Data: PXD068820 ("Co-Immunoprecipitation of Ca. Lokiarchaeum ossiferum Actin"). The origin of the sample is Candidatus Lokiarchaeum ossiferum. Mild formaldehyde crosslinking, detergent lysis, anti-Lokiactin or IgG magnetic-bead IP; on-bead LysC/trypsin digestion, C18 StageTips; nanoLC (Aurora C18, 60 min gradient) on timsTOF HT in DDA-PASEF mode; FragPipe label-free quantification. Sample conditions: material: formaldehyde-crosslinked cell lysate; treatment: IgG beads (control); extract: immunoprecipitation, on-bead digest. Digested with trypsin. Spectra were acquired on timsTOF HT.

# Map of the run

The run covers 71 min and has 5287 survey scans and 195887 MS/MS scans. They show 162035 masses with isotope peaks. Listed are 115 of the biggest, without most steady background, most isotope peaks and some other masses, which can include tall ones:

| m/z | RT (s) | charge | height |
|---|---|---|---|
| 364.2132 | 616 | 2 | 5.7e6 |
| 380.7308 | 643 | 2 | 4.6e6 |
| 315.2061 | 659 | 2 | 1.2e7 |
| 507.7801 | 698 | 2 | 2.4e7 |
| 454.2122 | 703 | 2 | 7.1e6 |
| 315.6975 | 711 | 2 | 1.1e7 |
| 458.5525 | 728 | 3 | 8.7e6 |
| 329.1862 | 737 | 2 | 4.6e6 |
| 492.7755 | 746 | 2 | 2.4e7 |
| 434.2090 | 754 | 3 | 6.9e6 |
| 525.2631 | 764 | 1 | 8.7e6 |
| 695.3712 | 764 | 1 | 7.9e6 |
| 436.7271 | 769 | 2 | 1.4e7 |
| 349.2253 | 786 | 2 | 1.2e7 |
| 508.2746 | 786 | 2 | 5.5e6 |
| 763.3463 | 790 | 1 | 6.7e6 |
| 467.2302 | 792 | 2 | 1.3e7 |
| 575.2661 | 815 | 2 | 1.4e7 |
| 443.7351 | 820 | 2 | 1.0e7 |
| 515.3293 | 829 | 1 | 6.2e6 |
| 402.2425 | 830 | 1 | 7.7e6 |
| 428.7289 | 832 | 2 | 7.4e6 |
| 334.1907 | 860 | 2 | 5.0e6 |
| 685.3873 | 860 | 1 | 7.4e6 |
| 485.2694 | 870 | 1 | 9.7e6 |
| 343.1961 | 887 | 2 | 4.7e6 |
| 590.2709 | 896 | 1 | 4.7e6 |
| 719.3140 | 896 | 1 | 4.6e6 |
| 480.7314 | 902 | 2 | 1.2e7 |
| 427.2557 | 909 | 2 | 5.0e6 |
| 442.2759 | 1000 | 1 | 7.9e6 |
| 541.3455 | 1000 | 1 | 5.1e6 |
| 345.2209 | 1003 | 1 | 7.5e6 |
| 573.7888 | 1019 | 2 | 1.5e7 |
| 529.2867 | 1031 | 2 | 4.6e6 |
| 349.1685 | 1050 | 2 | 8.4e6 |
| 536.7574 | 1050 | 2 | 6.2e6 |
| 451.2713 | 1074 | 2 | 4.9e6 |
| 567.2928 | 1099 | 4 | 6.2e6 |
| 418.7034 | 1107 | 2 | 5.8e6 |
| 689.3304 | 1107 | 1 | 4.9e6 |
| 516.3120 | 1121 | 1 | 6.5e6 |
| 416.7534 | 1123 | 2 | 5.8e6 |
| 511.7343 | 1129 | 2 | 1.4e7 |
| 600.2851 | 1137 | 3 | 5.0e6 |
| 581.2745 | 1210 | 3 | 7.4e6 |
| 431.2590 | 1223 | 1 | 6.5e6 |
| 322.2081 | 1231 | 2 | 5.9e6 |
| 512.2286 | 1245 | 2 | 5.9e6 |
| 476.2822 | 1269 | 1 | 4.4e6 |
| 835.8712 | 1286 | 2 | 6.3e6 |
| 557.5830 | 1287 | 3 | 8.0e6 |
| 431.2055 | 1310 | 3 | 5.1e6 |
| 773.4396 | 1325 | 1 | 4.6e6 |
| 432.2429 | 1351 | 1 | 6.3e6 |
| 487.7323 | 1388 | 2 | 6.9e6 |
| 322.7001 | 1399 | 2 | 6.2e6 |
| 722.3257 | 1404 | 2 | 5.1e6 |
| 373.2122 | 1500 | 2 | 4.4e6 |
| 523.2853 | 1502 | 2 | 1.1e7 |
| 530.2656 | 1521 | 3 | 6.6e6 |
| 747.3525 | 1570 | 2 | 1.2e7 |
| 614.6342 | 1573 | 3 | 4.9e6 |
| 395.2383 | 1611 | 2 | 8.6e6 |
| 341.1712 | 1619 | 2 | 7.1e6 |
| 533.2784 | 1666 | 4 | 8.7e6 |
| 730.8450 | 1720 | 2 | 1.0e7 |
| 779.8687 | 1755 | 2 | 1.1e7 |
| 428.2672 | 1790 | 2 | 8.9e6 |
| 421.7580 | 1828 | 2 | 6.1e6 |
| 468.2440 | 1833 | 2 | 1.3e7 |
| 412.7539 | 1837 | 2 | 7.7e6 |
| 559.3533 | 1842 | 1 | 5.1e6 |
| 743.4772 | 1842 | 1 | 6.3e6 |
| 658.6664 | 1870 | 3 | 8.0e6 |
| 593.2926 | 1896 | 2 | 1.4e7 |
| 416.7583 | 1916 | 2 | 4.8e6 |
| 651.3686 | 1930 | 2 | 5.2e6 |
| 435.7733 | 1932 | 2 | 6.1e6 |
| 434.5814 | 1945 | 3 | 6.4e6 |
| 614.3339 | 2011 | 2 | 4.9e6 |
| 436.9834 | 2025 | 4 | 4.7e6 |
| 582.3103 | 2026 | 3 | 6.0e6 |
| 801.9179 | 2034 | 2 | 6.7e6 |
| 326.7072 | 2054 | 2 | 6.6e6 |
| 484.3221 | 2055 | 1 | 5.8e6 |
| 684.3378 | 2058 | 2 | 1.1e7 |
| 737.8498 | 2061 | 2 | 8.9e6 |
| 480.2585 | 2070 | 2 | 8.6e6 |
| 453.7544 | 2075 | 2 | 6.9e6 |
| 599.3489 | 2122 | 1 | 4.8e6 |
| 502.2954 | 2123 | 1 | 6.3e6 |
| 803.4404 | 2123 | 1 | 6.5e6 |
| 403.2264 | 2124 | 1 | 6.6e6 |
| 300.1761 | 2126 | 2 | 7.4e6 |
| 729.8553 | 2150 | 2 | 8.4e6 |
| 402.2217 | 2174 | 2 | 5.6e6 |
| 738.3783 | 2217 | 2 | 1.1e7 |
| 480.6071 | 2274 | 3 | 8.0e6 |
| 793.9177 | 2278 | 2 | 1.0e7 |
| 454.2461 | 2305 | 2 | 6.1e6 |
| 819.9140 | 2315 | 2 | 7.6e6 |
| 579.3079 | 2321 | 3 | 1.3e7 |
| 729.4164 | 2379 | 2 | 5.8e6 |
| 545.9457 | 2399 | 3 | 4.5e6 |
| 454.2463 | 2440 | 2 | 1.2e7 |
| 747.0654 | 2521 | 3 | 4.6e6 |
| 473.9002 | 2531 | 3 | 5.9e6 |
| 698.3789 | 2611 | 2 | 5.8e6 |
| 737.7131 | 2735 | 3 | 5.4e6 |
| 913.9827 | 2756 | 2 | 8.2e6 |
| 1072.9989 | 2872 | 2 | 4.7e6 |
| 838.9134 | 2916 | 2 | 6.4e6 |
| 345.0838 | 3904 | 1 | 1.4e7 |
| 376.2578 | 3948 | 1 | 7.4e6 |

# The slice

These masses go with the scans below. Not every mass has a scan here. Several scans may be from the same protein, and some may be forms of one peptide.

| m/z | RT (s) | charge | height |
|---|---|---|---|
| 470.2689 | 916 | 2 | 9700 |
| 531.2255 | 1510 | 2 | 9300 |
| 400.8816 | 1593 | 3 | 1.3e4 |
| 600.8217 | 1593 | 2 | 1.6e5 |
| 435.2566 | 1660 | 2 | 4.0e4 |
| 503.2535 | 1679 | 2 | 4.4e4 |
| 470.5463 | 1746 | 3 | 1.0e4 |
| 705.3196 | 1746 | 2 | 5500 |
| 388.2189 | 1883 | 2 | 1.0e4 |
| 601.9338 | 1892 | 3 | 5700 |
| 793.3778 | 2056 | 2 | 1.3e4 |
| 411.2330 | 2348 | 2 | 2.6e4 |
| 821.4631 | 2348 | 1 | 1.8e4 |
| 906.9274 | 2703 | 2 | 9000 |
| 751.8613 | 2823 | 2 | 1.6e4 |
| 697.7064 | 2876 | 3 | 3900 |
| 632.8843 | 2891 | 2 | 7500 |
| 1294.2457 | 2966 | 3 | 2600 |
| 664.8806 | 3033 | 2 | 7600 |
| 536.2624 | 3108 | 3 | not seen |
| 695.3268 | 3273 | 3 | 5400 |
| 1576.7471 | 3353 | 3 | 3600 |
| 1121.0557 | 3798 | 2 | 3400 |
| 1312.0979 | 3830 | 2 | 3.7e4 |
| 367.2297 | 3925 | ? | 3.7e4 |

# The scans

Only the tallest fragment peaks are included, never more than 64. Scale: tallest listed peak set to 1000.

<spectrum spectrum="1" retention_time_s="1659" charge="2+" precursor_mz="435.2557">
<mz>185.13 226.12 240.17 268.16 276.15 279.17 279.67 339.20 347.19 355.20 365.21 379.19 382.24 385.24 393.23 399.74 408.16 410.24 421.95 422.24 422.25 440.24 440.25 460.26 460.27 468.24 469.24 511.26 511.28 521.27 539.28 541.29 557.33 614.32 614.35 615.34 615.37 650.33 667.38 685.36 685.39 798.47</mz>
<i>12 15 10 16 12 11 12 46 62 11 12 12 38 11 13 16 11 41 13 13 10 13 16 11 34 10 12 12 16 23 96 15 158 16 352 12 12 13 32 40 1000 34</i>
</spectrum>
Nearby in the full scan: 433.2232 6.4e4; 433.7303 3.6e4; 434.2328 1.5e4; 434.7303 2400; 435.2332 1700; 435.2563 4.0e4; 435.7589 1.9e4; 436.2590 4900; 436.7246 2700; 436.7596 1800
Call: AIAGPLAEK
How sure: secure
Protein: proteasome endopeptidase complex (NEF87_001989, A0ABY6HTB1)
Interpreted peaks: 347.19 [y3], 460.27 [y4], 557.33 [y5], 279.17 [y5^2], 614.35 [y6], 685.39 [y7], 798.47 [y8], 399.74 [y8^2], 185.13 [b2], 410.24 [b5], 667.38 [y7-H2O], 339.20 [IAGP internal]

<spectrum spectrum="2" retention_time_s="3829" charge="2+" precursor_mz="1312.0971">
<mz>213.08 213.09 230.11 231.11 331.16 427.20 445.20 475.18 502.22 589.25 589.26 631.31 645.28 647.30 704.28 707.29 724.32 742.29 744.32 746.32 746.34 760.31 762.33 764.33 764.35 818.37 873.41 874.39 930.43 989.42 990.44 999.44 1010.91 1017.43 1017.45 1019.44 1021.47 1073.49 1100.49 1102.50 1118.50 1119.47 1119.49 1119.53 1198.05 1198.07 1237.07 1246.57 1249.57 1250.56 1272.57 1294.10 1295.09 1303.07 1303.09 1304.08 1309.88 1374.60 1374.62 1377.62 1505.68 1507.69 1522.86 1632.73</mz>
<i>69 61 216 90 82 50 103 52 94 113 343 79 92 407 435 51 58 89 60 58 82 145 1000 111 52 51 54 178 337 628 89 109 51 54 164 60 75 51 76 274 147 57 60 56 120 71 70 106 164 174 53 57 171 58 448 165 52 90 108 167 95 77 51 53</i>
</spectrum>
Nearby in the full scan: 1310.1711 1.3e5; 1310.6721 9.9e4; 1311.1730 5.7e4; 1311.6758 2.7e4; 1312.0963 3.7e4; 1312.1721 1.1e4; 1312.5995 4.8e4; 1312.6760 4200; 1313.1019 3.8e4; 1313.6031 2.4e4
Call: none found

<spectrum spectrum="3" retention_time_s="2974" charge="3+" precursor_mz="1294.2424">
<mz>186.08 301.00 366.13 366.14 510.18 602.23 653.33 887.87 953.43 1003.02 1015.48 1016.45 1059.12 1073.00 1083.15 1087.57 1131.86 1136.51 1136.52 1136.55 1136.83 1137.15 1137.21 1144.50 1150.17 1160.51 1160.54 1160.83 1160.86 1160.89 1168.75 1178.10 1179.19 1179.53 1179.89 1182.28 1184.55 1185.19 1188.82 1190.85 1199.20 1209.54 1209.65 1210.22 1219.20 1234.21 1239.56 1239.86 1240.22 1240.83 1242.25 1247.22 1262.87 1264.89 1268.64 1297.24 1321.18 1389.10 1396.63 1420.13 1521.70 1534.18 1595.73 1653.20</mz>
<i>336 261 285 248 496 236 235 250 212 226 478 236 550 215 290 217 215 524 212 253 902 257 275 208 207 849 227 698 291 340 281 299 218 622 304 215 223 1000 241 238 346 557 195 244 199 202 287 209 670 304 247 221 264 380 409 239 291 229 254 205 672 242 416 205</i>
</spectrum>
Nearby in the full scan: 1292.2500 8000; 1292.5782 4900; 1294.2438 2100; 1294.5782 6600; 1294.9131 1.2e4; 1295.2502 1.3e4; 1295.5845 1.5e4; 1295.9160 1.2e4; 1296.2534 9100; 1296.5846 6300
Call: none found

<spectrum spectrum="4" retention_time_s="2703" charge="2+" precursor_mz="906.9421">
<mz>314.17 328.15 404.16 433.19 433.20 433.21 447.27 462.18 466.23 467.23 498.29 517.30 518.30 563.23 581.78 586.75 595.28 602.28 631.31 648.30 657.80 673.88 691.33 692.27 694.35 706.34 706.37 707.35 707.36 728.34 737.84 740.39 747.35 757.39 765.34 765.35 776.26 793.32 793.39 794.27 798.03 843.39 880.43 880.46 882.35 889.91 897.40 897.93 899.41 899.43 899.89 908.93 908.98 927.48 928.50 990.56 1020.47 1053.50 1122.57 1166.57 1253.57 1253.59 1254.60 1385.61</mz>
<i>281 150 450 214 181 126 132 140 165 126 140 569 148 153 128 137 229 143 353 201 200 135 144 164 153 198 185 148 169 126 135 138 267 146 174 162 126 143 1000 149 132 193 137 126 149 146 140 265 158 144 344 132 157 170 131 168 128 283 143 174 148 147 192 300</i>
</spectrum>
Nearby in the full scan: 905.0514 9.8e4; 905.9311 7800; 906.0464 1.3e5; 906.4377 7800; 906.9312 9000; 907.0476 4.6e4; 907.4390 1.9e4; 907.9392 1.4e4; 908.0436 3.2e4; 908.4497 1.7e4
Call: ALEIAQNDFDVEYQR as its M+2 isotope
How sure: uncertain
Protein: cysteine desulfurase (NEF87_003752, A0ABY6HYR9), if the peptide is right
Interpreted peaks: 466.23 [y3], 595.28 [y4], 694.35 [y5], 314.17 [b3], 498.29 [b5], 740.39 [b7], 897.40 [p-NH3^2]

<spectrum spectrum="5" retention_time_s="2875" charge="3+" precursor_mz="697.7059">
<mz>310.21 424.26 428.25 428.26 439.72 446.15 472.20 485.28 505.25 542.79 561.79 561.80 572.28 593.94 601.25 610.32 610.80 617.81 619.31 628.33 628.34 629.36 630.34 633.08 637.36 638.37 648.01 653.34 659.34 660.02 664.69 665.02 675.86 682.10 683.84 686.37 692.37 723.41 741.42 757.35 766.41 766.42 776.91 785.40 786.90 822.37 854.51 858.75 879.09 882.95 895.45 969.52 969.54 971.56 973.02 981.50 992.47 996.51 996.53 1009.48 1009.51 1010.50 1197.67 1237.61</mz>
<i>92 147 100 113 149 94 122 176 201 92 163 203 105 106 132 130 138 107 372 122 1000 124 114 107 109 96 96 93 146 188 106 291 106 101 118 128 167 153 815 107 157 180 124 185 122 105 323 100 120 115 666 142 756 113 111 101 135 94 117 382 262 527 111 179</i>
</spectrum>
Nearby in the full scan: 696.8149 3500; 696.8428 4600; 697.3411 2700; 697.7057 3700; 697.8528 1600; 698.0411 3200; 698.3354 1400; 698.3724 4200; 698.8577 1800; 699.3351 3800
Call: VPINVNEENIDLLSVSAHK
How sure: secure
Protein: cysteine desulfurase (NEF87_003752, A0ABY6HYR9)
Interpreted peaks: 628.34 [y6], 741.42 [y7], 854.51 [y8], 969.54 [y9], 485.28 [y9^2], 996.53 [y18^2], 664.69 [y18^3], 424.26 [b4], 637.36 [b6], 766.41 [b7], 895.45 [b8], 1009.48 [b9], 1237.61 [b11], 973.02 [b18^2], 610.32 [y6-H2O], 723.41 [y7-H2O], 882.95 [y16-NH3^2], 992.47 [b9-NH3], 981.50 [a9], 472.20 [VNEE internal]

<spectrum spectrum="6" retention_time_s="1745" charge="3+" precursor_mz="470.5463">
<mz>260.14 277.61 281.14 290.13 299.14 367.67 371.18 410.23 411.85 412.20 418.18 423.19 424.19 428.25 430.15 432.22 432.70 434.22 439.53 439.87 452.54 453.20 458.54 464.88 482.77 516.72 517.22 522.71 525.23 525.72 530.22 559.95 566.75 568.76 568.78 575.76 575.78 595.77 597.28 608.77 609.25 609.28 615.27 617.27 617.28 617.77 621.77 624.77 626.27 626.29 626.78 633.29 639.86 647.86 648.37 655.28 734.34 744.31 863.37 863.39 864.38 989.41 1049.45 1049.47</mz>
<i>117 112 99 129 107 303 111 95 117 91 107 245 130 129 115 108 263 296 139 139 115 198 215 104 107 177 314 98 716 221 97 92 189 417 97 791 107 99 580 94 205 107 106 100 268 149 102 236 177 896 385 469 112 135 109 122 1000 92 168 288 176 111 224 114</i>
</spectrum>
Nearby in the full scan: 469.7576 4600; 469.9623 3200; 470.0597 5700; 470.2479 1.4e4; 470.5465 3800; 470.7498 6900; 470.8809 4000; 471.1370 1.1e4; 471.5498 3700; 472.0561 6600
Call: GTTTWEHYQMR
How sure: secure
Protein: Small ribosomal subunit protein uS10 (rps10, A0ABY6HK25)
Interpreted peaks: 434.22 [y3], 597.28 [y4], 734.34 [y5], 367.67 [y5^2], 863.39 [y6], 1049.47 [y7], 525.23 [y7^2], 575.76 [y8^2], 626.29 [y9^2], 423.19 [y6-H2O^2], 516.72 [y7-NH3^2], 566.75 [y8-H2O^2], 617.28 [y9-H2O^2], 617.77 [y9-NH3^2], 609.25 [b10-H2O^2], 464.88 [p-NH3^3]

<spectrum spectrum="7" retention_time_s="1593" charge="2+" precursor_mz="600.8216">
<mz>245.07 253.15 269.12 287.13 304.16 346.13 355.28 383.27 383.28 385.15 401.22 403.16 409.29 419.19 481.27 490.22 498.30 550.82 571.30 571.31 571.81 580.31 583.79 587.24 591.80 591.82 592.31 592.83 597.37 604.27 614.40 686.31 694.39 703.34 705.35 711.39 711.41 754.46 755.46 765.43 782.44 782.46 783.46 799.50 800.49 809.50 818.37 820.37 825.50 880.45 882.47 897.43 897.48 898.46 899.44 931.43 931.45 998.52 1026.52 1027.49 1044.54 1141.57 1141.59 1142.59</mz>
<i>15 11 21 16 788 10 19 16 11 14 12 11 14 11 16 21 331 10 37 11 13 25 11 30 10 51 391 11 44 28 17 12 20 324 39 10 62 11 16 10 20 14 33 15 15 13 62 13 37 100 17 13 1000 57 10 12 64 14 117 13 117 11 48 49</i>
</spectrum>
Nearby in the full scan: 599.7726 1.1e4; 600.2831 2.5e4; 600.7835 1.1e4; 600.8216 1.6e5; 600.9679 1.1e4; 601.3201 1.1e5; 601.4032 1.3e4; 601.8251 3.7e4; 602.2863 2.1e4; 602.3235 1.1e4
Call: RLIDVNADER
How sure: secure
Protein: Small ribosomal subunit protein uS10 (rps10, A0ABY6HK25)
Interpreted peaks: 304.16 [y2], 419.19 [y3], 490.22 [y4], 604.27 [y5], 703.34 [y6], 818.37 [y7], 931.45 [y8], 1044.54 [y9], 383.27 [b3], 498.30 [b4], 597.37 [b5], 711.41 [b6], 782.46 [b7], 897.48 [b8], 1026.52 [b9], 587.24 [y5-NH3], 686.31 [y6-NH3], 1027.49 [y9-NH3], 481.27 [b4-NH3], 694.39 [b6-NH3], 765.43 [b7-NH3], 880.45 [b8-NH3], 355.28 [a3], 754.46 [a7], 998.52 [a9], 591.82 [p-H2O^2], 592.31 [p-NH3^2]

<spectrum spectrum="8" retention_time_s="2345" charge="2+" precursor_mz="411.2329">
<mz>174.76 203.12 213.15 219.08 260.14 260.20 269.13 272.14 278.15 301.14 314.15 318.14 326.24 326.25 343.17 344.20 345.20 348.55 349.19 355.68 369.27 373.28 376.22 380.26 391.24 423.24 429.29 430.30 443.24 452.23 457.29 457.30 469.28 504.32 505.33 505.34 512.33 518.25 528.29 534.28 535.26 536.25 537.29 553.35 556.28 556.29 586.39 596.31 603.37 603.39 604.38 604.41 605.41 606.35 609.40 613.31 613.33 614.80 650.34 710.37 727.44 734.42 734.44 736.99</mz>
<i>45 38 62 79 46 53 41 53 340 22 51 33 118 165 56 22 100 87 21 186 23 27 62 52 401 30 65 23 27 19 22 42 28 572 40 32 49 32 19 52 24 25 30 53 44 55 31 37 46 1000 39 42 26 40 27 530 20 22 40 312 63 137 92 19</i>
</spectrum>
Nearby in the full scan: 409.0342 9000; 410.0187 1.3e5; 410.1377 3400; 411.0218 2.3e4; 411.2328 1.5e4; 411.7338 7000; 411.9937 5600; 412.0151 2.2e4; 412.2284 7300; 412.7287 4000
Call: SMVLIMK
How sure: secure
Protein: Small ribosomal subunit protein uS10 (rps10, A0ABY6HK25)
Interpreted peaks: 278.15 [y2], 391.24 [y3], 504.32 [y4], 603.39 [y5], 734.44 [y6], 219.08 [b2], 318.14 [b3], 457.29 [MVLI internal]

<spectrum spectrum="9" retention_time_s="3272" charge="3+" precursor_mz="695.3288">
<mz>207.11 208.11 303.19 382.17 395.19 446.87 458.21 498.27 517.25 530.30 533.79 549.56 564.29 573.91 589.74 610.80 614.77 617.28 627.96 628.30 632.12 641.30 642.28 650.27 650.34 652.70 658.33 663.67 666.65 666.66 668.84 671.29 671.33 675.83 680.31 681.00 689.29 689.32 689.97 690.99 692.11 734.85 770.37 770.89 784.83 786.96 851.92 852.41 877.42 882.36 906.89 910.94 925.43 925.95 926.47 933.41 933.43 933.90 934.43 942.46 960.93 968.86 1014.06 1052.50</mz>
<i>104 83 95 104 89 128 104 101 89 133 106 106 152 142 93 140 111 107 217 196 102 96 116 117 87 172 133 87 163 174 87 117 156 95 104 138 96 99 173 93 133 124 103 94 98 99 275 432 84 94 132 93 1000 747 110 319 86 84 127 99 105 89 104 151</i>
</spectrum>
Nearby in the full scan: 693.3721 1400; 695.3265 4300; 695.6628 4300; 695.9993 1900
Call: SFFYAWHIVGGVEEEEGK
How sure: probable
Protein: proteasome endopeptidase complex (NEF87_001989, A0ABY6HTB1)
Interpreted peaks: 933.41 [y9], 734.85 [y13^2], 770.37 [y14^2], 851.92 [y15^2], 925.43 [y16^2], 382.17 [b3], 1052.50 [b8], 458.21 [y9-H2O^2], 564.29 [y11-H2O^2], 207.11 [a2], 689.32 [p-H2O^3], 852.41 [y15^2 M+1]

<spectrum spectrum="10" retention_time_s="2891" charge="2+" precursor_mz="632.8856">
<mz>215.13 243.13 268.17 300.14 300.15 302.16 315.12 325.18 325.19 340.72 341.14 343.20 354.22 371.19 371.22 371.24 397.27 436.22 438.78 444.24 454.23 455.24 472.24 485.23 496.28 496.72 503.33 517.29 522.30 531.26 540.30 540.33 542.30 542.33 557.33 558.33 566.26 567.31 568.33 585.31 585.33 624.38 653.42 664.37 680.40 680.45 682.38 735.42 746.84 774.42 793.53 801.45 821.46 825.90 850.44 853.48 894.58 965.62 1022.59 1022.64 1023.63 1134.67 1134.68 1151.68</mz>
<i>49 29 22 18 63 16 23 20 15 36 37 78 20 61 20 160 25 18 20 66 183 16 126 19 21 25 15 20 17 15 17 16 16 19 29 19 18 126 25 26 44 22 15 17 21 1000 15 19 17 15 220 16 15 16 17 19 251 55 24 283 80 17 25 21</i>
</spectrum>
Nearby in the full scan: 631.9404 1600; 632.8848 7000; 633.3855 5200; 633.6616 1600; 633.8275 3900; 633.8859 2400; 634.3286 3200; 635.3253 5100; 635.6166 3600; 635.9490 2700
Call: IEGATLPVIPVR
How sure: secure
Protein: DUF1667 domain-containing protein (NEF87_004177, A0ABY6HYE8)
Interpreted peaks: 371.24 [y3], 680.45 [y6], 340.72 [y6^2], 793.53 [y7], 397.27 [y7^2], 894.58 [y8], 965.62 [y9], 1022.64 [y10], 1151.68 [y11], 300.15 [b3], 371.19 [b4], 472.24 [b5], 585.33 [b6], 682.38 [b7], 354.22 [y3-NH3], 438.78 [y8-H2O^2], 1134.67 [y11-NH3], 454.23 [b5-H2O], 567.31 [b6-H2O], 664.37 [b7-H2O], 343.20 [a4], 444.24 [a5], 557.33 [a6], 624.38 [p-NH3^2]

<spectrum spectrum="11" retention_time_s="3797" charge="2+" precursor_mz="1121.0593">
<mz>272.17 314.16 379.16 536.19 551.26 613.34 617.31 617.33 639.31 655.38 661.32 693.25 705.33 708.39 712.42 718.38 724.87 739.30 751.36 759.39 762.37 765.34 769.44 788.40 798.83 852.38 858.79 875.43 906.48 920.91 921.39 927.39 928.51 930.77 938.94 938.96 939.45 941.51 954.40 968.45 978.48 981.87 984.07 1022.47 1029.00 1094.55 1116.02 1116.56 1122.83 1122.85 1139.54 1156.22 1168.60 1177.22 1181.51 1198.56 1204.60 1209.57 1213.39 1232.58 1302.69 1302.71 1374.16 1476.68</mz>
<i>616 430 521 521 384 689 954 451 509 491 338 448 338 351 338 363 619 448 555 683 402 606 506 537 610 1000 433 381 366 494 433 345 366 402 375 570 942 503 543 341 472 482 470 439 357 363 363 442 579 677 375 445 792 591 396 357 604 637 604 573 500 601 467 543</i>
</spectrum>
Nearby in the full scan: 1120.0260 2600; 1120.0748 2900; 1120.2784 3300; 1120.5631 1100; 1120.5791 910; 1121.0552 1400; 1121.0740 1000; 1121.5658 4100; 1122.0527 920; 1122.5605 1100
Call: IAFEDFESPSLFVTSEGIPR
How sure: probable
Protein: Glycoside hydrolase family 38 central domain-containing protein (NEF87_001227, A0ABY6HN65)
Interpreted peaks: 272.17 [y2], 759.39 [y7], 1302.71 [y12], 1029.00 [y18^2], 852.38 [b7], 705.33 [b6-H2O], 921.39 [b8-H2O]

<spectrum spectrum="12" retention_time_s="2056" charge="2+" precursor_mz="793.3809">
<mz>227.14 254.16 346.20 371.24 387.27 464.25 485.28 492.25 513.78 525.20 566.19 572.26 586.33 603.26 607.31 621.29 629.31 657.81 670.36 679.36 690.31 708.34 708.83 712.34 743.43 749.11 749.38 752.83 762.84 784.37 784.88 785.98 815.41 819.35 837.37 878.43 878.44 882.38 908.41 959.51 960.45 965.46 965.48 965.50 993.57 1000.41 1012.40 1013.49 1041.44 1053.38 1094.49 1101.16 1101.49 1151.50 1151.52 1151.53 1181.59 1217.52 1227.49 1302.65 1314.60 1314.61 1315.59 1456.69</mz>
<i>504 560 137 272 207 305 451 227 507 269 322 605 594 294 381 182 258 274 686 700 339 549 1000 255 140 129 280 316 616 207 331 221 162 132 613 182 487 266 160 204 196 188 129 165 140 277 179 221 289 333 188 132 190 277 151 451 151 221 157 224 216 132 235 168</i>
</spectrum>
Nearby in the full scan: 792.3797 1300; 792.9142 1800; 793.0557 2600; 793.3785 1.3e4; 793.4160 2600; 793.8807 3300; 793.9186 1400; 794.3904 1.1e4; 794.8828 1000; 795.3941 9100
Call: GLTYGESEYTNPVR
How sure: secure
Protein: DUF1667 domain-containing protein (NEF87_004177, A0ABY6HYE8)
Interpreted peaks: 371.24 [y3], 485.28 [y4], 586.33 [y5], 878.44 [y7], 965.46 [y8], 1151.53 [y10], 1314.60 [y11], 657.81 [y11^2], 708.34 [y12^2], 492.25 [b5], 621.29 [b6], 837.37 [b8], 1000.41 [b9], 1101.49 [b10], 690.31 [b7-H2O], 819.35 [b8-H2O], 464.25 [a5], 784.37 [p-H2O^2], 784.88 [p-NH3^2]

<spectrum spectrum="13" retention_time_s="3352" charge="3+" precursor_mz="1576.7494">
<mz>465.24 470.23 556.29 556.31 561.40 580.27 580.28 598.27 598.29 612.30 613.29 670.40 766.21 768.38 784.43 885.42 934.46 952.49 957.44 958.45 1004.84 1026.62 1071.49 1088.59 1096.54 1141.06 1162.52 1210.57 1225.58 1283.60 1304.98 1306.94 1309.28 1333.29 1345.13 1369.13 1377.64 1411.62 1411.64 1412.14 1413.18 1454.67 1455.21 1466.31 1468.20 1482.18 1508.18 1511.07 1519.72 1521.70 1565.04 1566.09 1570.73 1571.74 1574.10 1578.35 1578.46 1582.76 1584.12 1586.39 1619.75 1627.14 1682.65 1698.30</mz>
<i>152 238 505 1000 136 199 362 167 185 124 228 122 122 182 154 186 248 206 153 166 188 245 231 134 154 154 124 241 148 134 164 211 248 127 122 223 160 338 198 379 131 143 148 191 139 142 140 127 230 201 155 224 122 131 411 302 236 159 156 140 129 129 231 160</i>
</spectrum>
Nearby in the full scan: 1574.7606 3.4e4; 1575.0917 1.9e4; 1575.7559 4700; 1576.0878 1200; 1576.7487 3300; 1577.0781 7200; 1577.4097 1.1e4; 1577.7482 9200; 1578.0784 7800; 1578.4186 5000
Call: no confident match

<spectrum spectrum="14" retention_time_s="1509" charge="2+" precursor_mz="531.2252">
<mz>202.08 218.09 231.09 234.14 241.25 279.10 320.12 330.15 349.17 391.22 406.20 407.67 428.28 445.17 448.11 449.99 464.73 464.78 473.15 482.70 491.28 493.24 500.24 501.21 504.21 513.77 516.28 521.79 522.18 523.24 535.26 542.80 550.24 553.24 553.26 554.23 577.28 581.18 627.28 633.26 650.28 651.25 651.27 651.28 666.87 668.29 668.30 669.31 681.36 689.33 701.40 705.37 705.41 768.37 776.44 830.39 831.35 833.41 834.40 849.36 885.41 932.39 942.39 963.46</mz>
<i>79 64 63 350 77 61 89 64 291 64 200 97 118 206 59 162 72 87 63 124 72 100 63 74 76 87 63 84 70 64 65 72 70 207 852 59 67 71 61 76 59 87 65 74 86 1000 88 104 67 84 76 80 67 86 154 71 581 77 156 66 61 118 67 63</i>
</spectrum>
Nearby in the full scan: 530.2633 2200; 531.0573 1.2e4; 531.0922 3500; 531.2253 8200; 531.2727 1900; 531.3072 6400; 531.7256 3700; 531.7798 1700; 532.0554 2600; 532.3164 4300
Call: ETYDFGDSK
How sure: secure
Protein: pyruvate synthase (NEF87_002291, A0ABY6HTW7)
Interpreted peaks: 234.14 [y2], 349.17 [y3], 406.20 [y4], 553.26 [y5], 668.29 [y6], 831.35 [y7], 932.39 [y8], 231.09 [b2], 535.26 [y5-H2O], 650.28 [y6-H2O], 651.27 [y6-NH3], 407.67 [y7-NH3^2], 279.10 [YD internal], 320.12 [DFG internal]

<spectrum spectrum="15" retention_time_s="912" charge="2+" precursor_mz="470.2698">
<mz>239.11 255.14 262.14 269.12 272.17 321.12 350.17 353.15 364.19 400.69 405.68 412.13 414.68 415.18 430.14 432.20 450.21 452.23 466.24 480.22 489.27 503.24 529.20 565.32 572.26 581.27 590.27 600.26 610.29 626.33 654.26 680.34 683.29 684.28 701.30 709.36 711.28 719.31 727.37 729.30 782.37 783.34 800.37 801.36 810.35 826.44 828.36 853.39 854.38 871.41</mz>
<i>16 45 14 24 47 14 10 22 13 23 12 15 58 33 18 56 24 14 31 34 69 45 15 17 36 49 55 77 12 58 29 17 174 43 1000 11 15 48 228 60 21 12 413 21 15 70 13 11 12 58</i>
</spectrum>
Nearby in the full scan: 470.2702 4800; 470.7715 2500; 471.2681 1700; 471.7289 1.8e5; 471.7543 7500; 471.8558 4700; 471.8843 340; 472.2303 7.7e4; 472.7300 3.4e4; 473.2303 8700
Call: not identified

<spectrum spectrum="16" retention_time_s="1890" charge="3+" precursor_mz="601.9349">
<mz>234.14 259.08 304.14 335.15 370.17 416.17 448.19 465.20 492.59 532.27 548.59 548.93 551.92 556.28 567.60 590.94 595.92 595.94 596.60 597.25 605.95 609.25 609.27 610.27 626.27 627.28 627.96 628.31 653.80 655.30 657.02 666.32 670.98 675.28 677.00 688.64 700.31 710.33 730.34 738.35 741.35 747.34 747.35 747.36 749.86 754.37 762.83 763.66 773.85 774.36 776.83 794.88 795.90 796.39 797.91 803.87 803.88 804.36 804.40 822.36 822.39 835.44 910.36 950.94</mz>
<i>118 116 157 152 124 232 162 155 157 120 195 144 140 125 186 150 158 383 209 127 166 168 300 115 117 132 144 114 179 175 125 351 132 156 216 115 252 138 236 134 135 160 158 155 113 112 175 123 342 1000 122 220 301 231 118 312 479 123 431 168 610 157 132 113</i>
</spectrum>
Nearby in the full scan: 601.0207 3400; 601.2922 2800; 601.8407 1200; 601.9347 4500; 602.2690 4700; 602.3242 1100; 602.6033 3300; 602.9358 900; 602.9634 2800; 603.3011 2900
Call: C(+57.02)PSEIRETYDFGDSK
How sure: probable
Protein: pyruvate synthase (NEF87_002291, A0ABY6HTW7)
Interpreted peaks: 234.14 [y2], 609.27 [y10^2], 730.34 [y12^2], 773.85 [y13^2], 822.39 [y14^2], 548.59 [y14^3], 626.27 [b10^2], 776.83 [b13-H2O^2], 595.94 [p-H2O^3]

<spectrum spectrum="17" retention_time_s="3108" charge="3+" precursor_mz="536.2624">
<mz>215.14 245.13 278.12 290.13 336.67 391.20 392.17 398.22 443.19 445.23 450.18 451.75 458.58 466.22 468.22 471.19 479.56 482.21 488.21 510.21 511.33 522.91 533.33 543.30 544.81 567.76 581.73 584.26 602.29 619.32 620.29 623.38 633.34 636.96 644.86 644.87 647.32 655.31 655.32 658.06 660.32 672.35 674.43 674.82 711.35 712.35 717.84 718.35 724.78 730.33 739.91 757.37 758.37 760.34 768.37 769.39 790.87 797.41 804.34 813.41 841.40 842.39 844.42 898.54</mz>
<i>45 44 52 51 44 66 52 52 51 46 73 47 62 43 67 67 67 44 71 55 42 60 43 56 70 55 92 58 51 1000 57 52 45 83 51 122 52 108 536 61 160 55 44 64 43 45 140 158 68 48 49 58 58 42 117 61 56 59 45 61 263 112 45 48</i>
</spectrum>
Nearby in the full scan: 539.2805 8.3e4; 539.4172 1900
Call: AIFHADWFPNNFK
How sure: probable
Protein: Glycoside hydrolase family 38 central domain-containing protein (NEF87_001227, A0ABY6HN65)
Interpreted peaks: 619.32 [y5], 768.37 [y12^2], 655.32 [b6], 841.40 [b7], 391.20 [y3-NH3], 602.29 [y5-NH3], 468.22 [y7-NH3^2], 510.21 [HADW internal]

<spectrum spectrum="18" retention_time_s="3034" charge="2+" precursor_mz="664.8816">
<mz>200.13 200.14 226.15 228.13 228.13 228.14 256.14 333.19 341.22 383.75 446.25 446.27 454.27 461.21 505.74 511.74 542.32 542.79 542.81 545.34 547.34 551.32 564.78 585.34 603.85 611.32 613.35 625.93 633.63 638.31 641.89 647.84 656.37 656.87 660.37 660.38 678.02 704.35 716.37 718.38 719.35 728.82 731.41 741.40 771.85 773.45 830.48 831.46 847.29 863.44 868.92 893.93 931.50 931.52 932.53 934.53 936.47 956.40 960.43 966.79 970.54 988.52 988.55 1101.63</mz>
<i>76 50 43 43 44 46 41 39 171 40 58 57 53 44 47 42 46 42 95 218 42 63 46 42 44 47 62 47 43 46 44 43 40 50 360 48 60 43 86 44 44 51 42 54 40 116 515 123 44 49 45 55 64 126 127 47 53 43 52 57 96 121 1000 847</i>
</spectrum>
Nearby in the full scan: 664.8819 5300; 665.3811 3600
Call: NILGTGIDVIASR
How sure: secure
Protein: DUF1667 domain-containing protein (NEF87_004177, A0ABY6HYE8)
Interpreted peaks: 333.19 [y3], 446.27 [y4], 545.34 [y5], 660.37 [y6], 773.45 [y7], 830.48 [y8], 931.52 [y9], 988.55 [y10], 1101.63 [y11], 551.32 [y11^2], 228.13 [b2], 341.22 [b3], 970.54 [y10-H2O], 542.32 [y11-H2O^2], 542.81 [y11-NH3^2], 200.14 [a2], 656.37 [p-NH3^2], 656.87 [p-NH3^2 M+1], 932.53 [y9 M+1]

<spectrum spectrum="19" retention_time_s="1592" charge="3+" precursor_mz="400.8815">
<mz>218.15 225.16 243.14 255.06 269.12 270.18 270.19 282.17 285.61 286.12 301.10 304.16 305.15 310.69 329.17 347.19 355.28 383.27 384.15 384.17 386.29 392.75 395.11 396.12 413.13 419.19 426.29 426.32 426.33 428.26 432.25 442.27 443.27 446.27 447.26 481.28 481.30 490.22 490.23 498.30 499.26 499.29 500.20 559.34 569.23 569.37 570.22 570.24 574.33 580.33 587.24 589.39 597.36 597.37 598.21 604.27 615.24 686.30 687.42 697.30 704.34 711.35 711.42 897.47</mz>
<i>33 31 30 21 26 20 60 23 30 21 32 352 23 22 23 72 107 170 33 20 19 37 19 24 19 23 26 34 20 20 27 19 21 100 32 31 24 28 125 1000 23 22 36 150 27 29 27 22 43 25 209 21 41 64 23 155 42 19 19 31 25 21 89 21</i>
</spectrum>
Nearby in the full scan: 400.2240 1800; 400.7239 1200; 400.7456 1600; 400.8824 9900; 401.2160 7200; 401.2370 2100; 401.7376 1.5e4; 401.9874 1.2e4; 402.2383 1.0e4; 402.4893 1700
The same neutral mass as scan 7, at another charge and at about the same time. Shared peaks include that scan's b4, b5, b6, b8, y2, y3, y4 and y5.
Call: RLIDVNADER
How sure: secure
Protein: Small ribosomal subunit protein uS10 (rps10, A0ABY6HK25)
Interpreted peaks: 304.16 [y2], 419.19 [y3], 490.23 [y4], 604.27 [y5], 270.19 [b2], 383.27 [b3], 498.30 [b4], 597.37 [b5], 711.42 [b6], 897.47 [b8], 587.24 [y5-NH3], 686.30 [y6-NH3], 481.28 [b4-NH3], 355.28 [a3]

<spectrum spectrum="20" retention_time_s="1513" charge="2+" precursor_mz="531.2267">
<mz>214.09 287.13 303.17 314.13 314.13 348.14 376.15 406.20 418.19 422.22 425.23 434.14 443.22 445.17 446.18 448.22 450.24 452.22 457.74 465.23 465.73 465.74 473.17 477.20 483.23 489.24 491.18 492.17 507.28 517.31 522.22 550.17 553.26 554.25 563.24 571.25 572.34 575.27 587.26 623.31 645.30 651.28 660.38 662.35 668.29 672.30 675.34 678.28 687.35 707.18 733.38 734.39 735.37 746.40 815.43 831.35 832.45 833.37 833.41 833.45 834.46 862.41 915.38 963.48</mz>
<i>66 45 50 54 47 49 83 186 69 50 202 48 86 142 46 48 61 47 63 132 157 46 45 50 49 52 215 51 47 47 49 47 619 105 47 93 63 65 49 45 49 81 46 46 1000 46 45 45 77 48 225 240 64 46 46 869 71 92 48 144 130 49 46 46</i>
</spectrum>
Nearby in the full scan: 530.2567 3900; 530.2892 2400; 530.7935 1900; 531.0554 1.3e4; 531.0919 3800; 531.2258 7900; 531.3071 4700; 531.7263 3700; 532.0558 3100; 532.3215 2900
Same precursor as scan 14 and at about the same time. The peaks in common include that scan's y4, y5, y6 and y7.
Call: ETYDFGDSK
How sure: secure
Protein: pyruvate synthase (NEF87_002291, A0ABY6HTW7)
Interpreted peaks: 406.20 [y4], 553.26 [y5], 668.29 [y6], 831.35 [y7], 915.38 [y8-NH3], 376.15 [b3-H2O], 491.18 [b4-H2O], 522.22 [p-H2O^2]

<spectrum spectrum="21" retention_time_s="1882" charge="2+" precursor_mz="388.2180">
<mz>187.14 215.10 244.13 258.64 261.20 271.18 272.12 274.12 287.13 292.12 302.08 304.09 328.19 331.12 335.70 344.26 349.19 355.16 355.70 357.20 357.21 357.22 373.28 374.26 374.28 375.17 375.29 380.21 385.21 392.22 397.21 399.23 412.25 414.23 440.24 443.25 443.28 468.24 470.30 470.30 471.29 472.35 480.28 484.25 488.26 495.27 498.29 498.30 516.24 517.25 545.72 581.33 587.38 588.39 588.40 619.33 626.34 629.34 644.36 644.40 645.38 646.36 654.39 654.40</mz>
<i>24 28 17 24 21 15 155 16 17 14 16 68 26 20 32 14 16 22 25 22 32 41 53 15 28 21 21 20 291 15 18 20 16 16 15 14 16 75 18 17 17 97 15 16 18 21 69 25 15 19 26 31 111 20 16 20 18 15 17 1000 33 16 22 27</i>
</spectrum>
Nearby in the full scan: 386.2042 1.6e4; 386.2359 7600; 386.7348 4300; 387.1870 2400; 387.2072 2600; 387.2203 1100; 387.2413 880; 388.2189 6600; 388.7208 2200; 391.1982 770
Call: MGDVLIK
How sure: probable
Protein: DUF1667 domain-containing protein (NEF87_004177, A0ABY6HYE8)
Interpreted peaks: 373.28 [y3], 472.35 [y4], 587.38 [y5], 644.40 [y6], 304.09 [b3], 516.24 [b5], 629.34 [b6], 488.26 [a5], 272.12 [GDV internal], 328.19 [DVL internal], 385.21 [GDVL internal]

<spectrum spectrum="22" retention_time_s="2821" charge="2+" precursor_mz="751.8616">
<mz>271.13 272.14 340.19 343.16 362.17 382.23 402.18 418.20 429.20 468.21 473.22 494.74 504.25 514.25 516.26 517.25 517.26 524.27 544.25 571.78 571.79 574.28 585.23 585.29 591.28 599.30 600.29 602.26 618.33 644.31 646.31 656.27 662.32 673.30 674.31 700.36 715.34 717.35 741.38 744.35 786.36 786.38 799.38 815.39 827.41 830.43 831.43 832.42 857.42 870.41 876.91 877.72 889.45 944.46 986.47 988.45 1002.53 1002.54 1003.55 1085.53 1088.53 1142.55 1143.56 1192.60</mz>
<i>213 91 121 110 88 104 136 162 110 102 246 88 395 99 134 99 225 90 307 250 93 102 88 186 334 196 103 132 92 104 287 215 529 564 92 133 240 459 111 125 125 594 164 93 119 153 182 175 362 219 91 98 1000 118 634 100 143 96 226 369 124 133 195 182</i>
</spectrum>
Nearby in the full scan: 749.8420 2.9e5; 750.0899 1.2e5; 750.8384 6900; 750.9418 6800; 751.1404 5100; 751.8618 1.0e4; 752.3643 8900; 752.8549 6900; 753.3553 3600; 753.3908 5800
Call: AAQMAAELAEVGEVN
How sure: secure
Protein: pyruvate synthase (NEF87_002291, A0ABY6HTW7)
Interpreted peaks: 418.20 [y4], 517.26 [y5], 646.31 [y6], 717.35 [y7], 830.43 [y8], 402.18 [b4], 473.22 [b5], 544.25 [b6], 673.30 [b7], 786.38 [b8], 857.42 [b9], 986.47 [b10], 1085.53 [b11], 1142.55 [b12], 343.16 [y3-H2O], 656.27 [b7-NH3], 516.26 [a6]

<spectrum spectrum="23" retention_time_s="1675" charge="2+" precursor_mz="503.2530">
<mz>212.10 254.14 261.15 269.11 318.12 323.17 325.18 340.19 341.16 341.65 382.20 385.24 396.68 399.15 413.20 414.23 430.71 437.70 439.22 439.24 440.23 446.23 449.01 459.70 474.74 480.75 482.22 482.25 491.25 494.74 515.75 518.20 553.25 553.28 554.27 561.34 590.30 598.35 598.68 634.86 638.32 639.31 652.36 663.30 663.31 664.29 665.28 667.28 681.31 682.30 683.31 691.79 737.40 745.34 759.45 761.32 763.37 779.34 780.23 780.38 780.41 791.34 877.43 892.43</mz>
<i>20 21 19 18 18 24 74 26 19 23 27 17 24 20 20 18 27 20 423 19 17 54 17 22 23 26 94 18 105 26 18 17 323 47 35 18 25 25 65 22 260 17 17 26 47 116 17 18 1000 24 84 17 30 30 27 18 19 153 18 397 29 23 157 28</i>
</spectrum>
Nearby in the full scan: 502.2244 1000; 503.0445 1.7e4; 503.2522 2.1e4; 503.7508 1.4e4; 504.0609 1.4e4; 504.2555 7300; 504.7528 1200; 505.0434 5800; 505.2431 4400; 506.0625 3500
Call: GAPVQAFC(+57.02)R
How sure: secure
Protein: pyruvate synthase (NEF87_002291, A0ABY6HTW7)
Interpreted peaks: 482.22 [y3], 553.25 [y4], 681.31 [y5], 341.16 [y5^2], 780.38 [y6], 877.43 [y7], 439.22 [y7^2], 474.74 [y8^2], 325.18 [b4], 318.12 [y2-NH3], 664.29 [y5-NH3], 430.71 [y7-NH3^2], 494.74 [p-NH3^2]

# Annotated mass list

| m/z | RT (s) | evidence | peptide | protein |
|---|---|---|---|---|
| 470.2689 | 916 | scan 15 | not assigned | - |
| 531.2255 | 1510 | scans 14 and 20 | ETYDFGDSK | pyruvate synthase (A0ABY6HTW7) |
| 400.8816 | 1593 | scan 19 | RLIDVNADER | rps10 |
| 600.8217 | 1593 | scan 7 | RLIDVNADER | rps10 |
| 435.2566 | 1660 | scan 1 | AIAGPLAEK | proteasome endopeptidase complex (A0ABY6HTB1) |
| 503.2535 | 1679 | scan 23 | GAPVQAFC(+57.02)R | pyruvate synthase (A0ABY6HTW7) |
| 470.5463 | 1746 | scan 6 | GTTTWEHYQMR | rps10 |
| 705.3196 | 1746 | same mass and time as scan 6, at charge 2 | GTTTWEHYQMR | rps10 |
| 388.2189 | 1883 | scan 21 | MGDVLIK | DUF1667 domain-containing protein (A0ABY6HYE8) |
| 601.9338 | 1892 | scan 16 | C(+57.02)PSEIRETYDFGDSK | pyruvate synthase (A0ABY6HTW7) |
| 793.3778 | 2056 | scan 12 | GLTYGESEYTNPVR | DUF1667 domain-containing protein (A0ABY6HYE8) |
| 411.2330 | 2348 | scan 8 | SMVLIMK | rps10 |
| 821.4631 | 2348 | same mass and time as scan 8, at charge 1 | SMVLIMK | rps10 |
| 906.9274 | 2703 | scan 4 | ALEIAQNDFDVEYQR as its M+2 isotope (uncertain) | cysteine desulfurase (A0ABY6HYR9), if the peptide is right |
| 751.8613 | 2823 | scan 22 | AAQMAAELAEVGEVN | pyruvate synthase (A0ABY6HTW7) |
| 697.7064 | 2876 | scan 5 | VPINVNEENIDLLSVSAHK | cysteine desulfurase (A0ABY6HYR9) |
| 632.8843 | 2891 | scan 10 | IEGATLPVIPVR | DUF1667 domain-containing protein (A0ABY6HYE8) |
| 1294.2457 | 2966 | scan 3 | not assigned | - |
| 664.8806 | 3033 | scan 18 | NILGTGIDVIASR | DUF1667 domain-containing protein (A0ABY6HYE8) |
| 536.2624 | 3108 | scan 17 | AIFHADWFPNNFK | Glycoside hydrolase family 38 central domain-containing protein (A0ABY6HN65) |
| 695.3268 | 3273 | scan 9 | SFFYAWHIVGGVEEEEGK | proteasome endopeptidase complex (A0ABY6HTB1) |
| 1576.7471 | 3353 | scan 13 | not assigned | - |
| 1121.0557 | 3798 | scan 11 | IAFEDFESPSLFVTSEGIPR | Glycoside hydrolase family 38 central domain-containing protein (A0ABY6HN65) |
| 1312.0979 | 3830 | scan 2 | not assigned | - |
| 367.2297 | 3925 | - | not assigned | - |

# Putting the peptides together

- Scans 1 and 9: 2 peptides of proteasome endopeptidase complex (NEF87_001989, A0ABY6HTB1). These scans cover residues 117-134 and 215-223 of its 223 residues.
- Scans 6, 7, 8 and 19: 3 peptides of Small ribosomal subunit protein uS10 (rps10, A0ABY6HK25). These scans cover residues 57-67 and 71-87 of its 101 residues.
- Scans 10, 12, 18 and 21: 4 peptides of DUF1667 domain-containing protein (NEF87_004177, A0ABY6HYE8). These scans cover residues 41-54, 62-73 and 101-120 of its 186 residues.
- Scans 11 and 17: 2 peptides of Glycoside hydrolase family 38 central domain-containing protein (NEF87_001227, A0ABY6HN65). These scans cover residues 107-119 and 553-572 of its 964 residues.
- Scans 14, 16, 20, 22 and 23: 4 peptides of pyruvate synthase (NEF87_002291, A0ABY6HTW7). These scans cover residues 46-54, 101-115 and 181-195 of its 195 residues.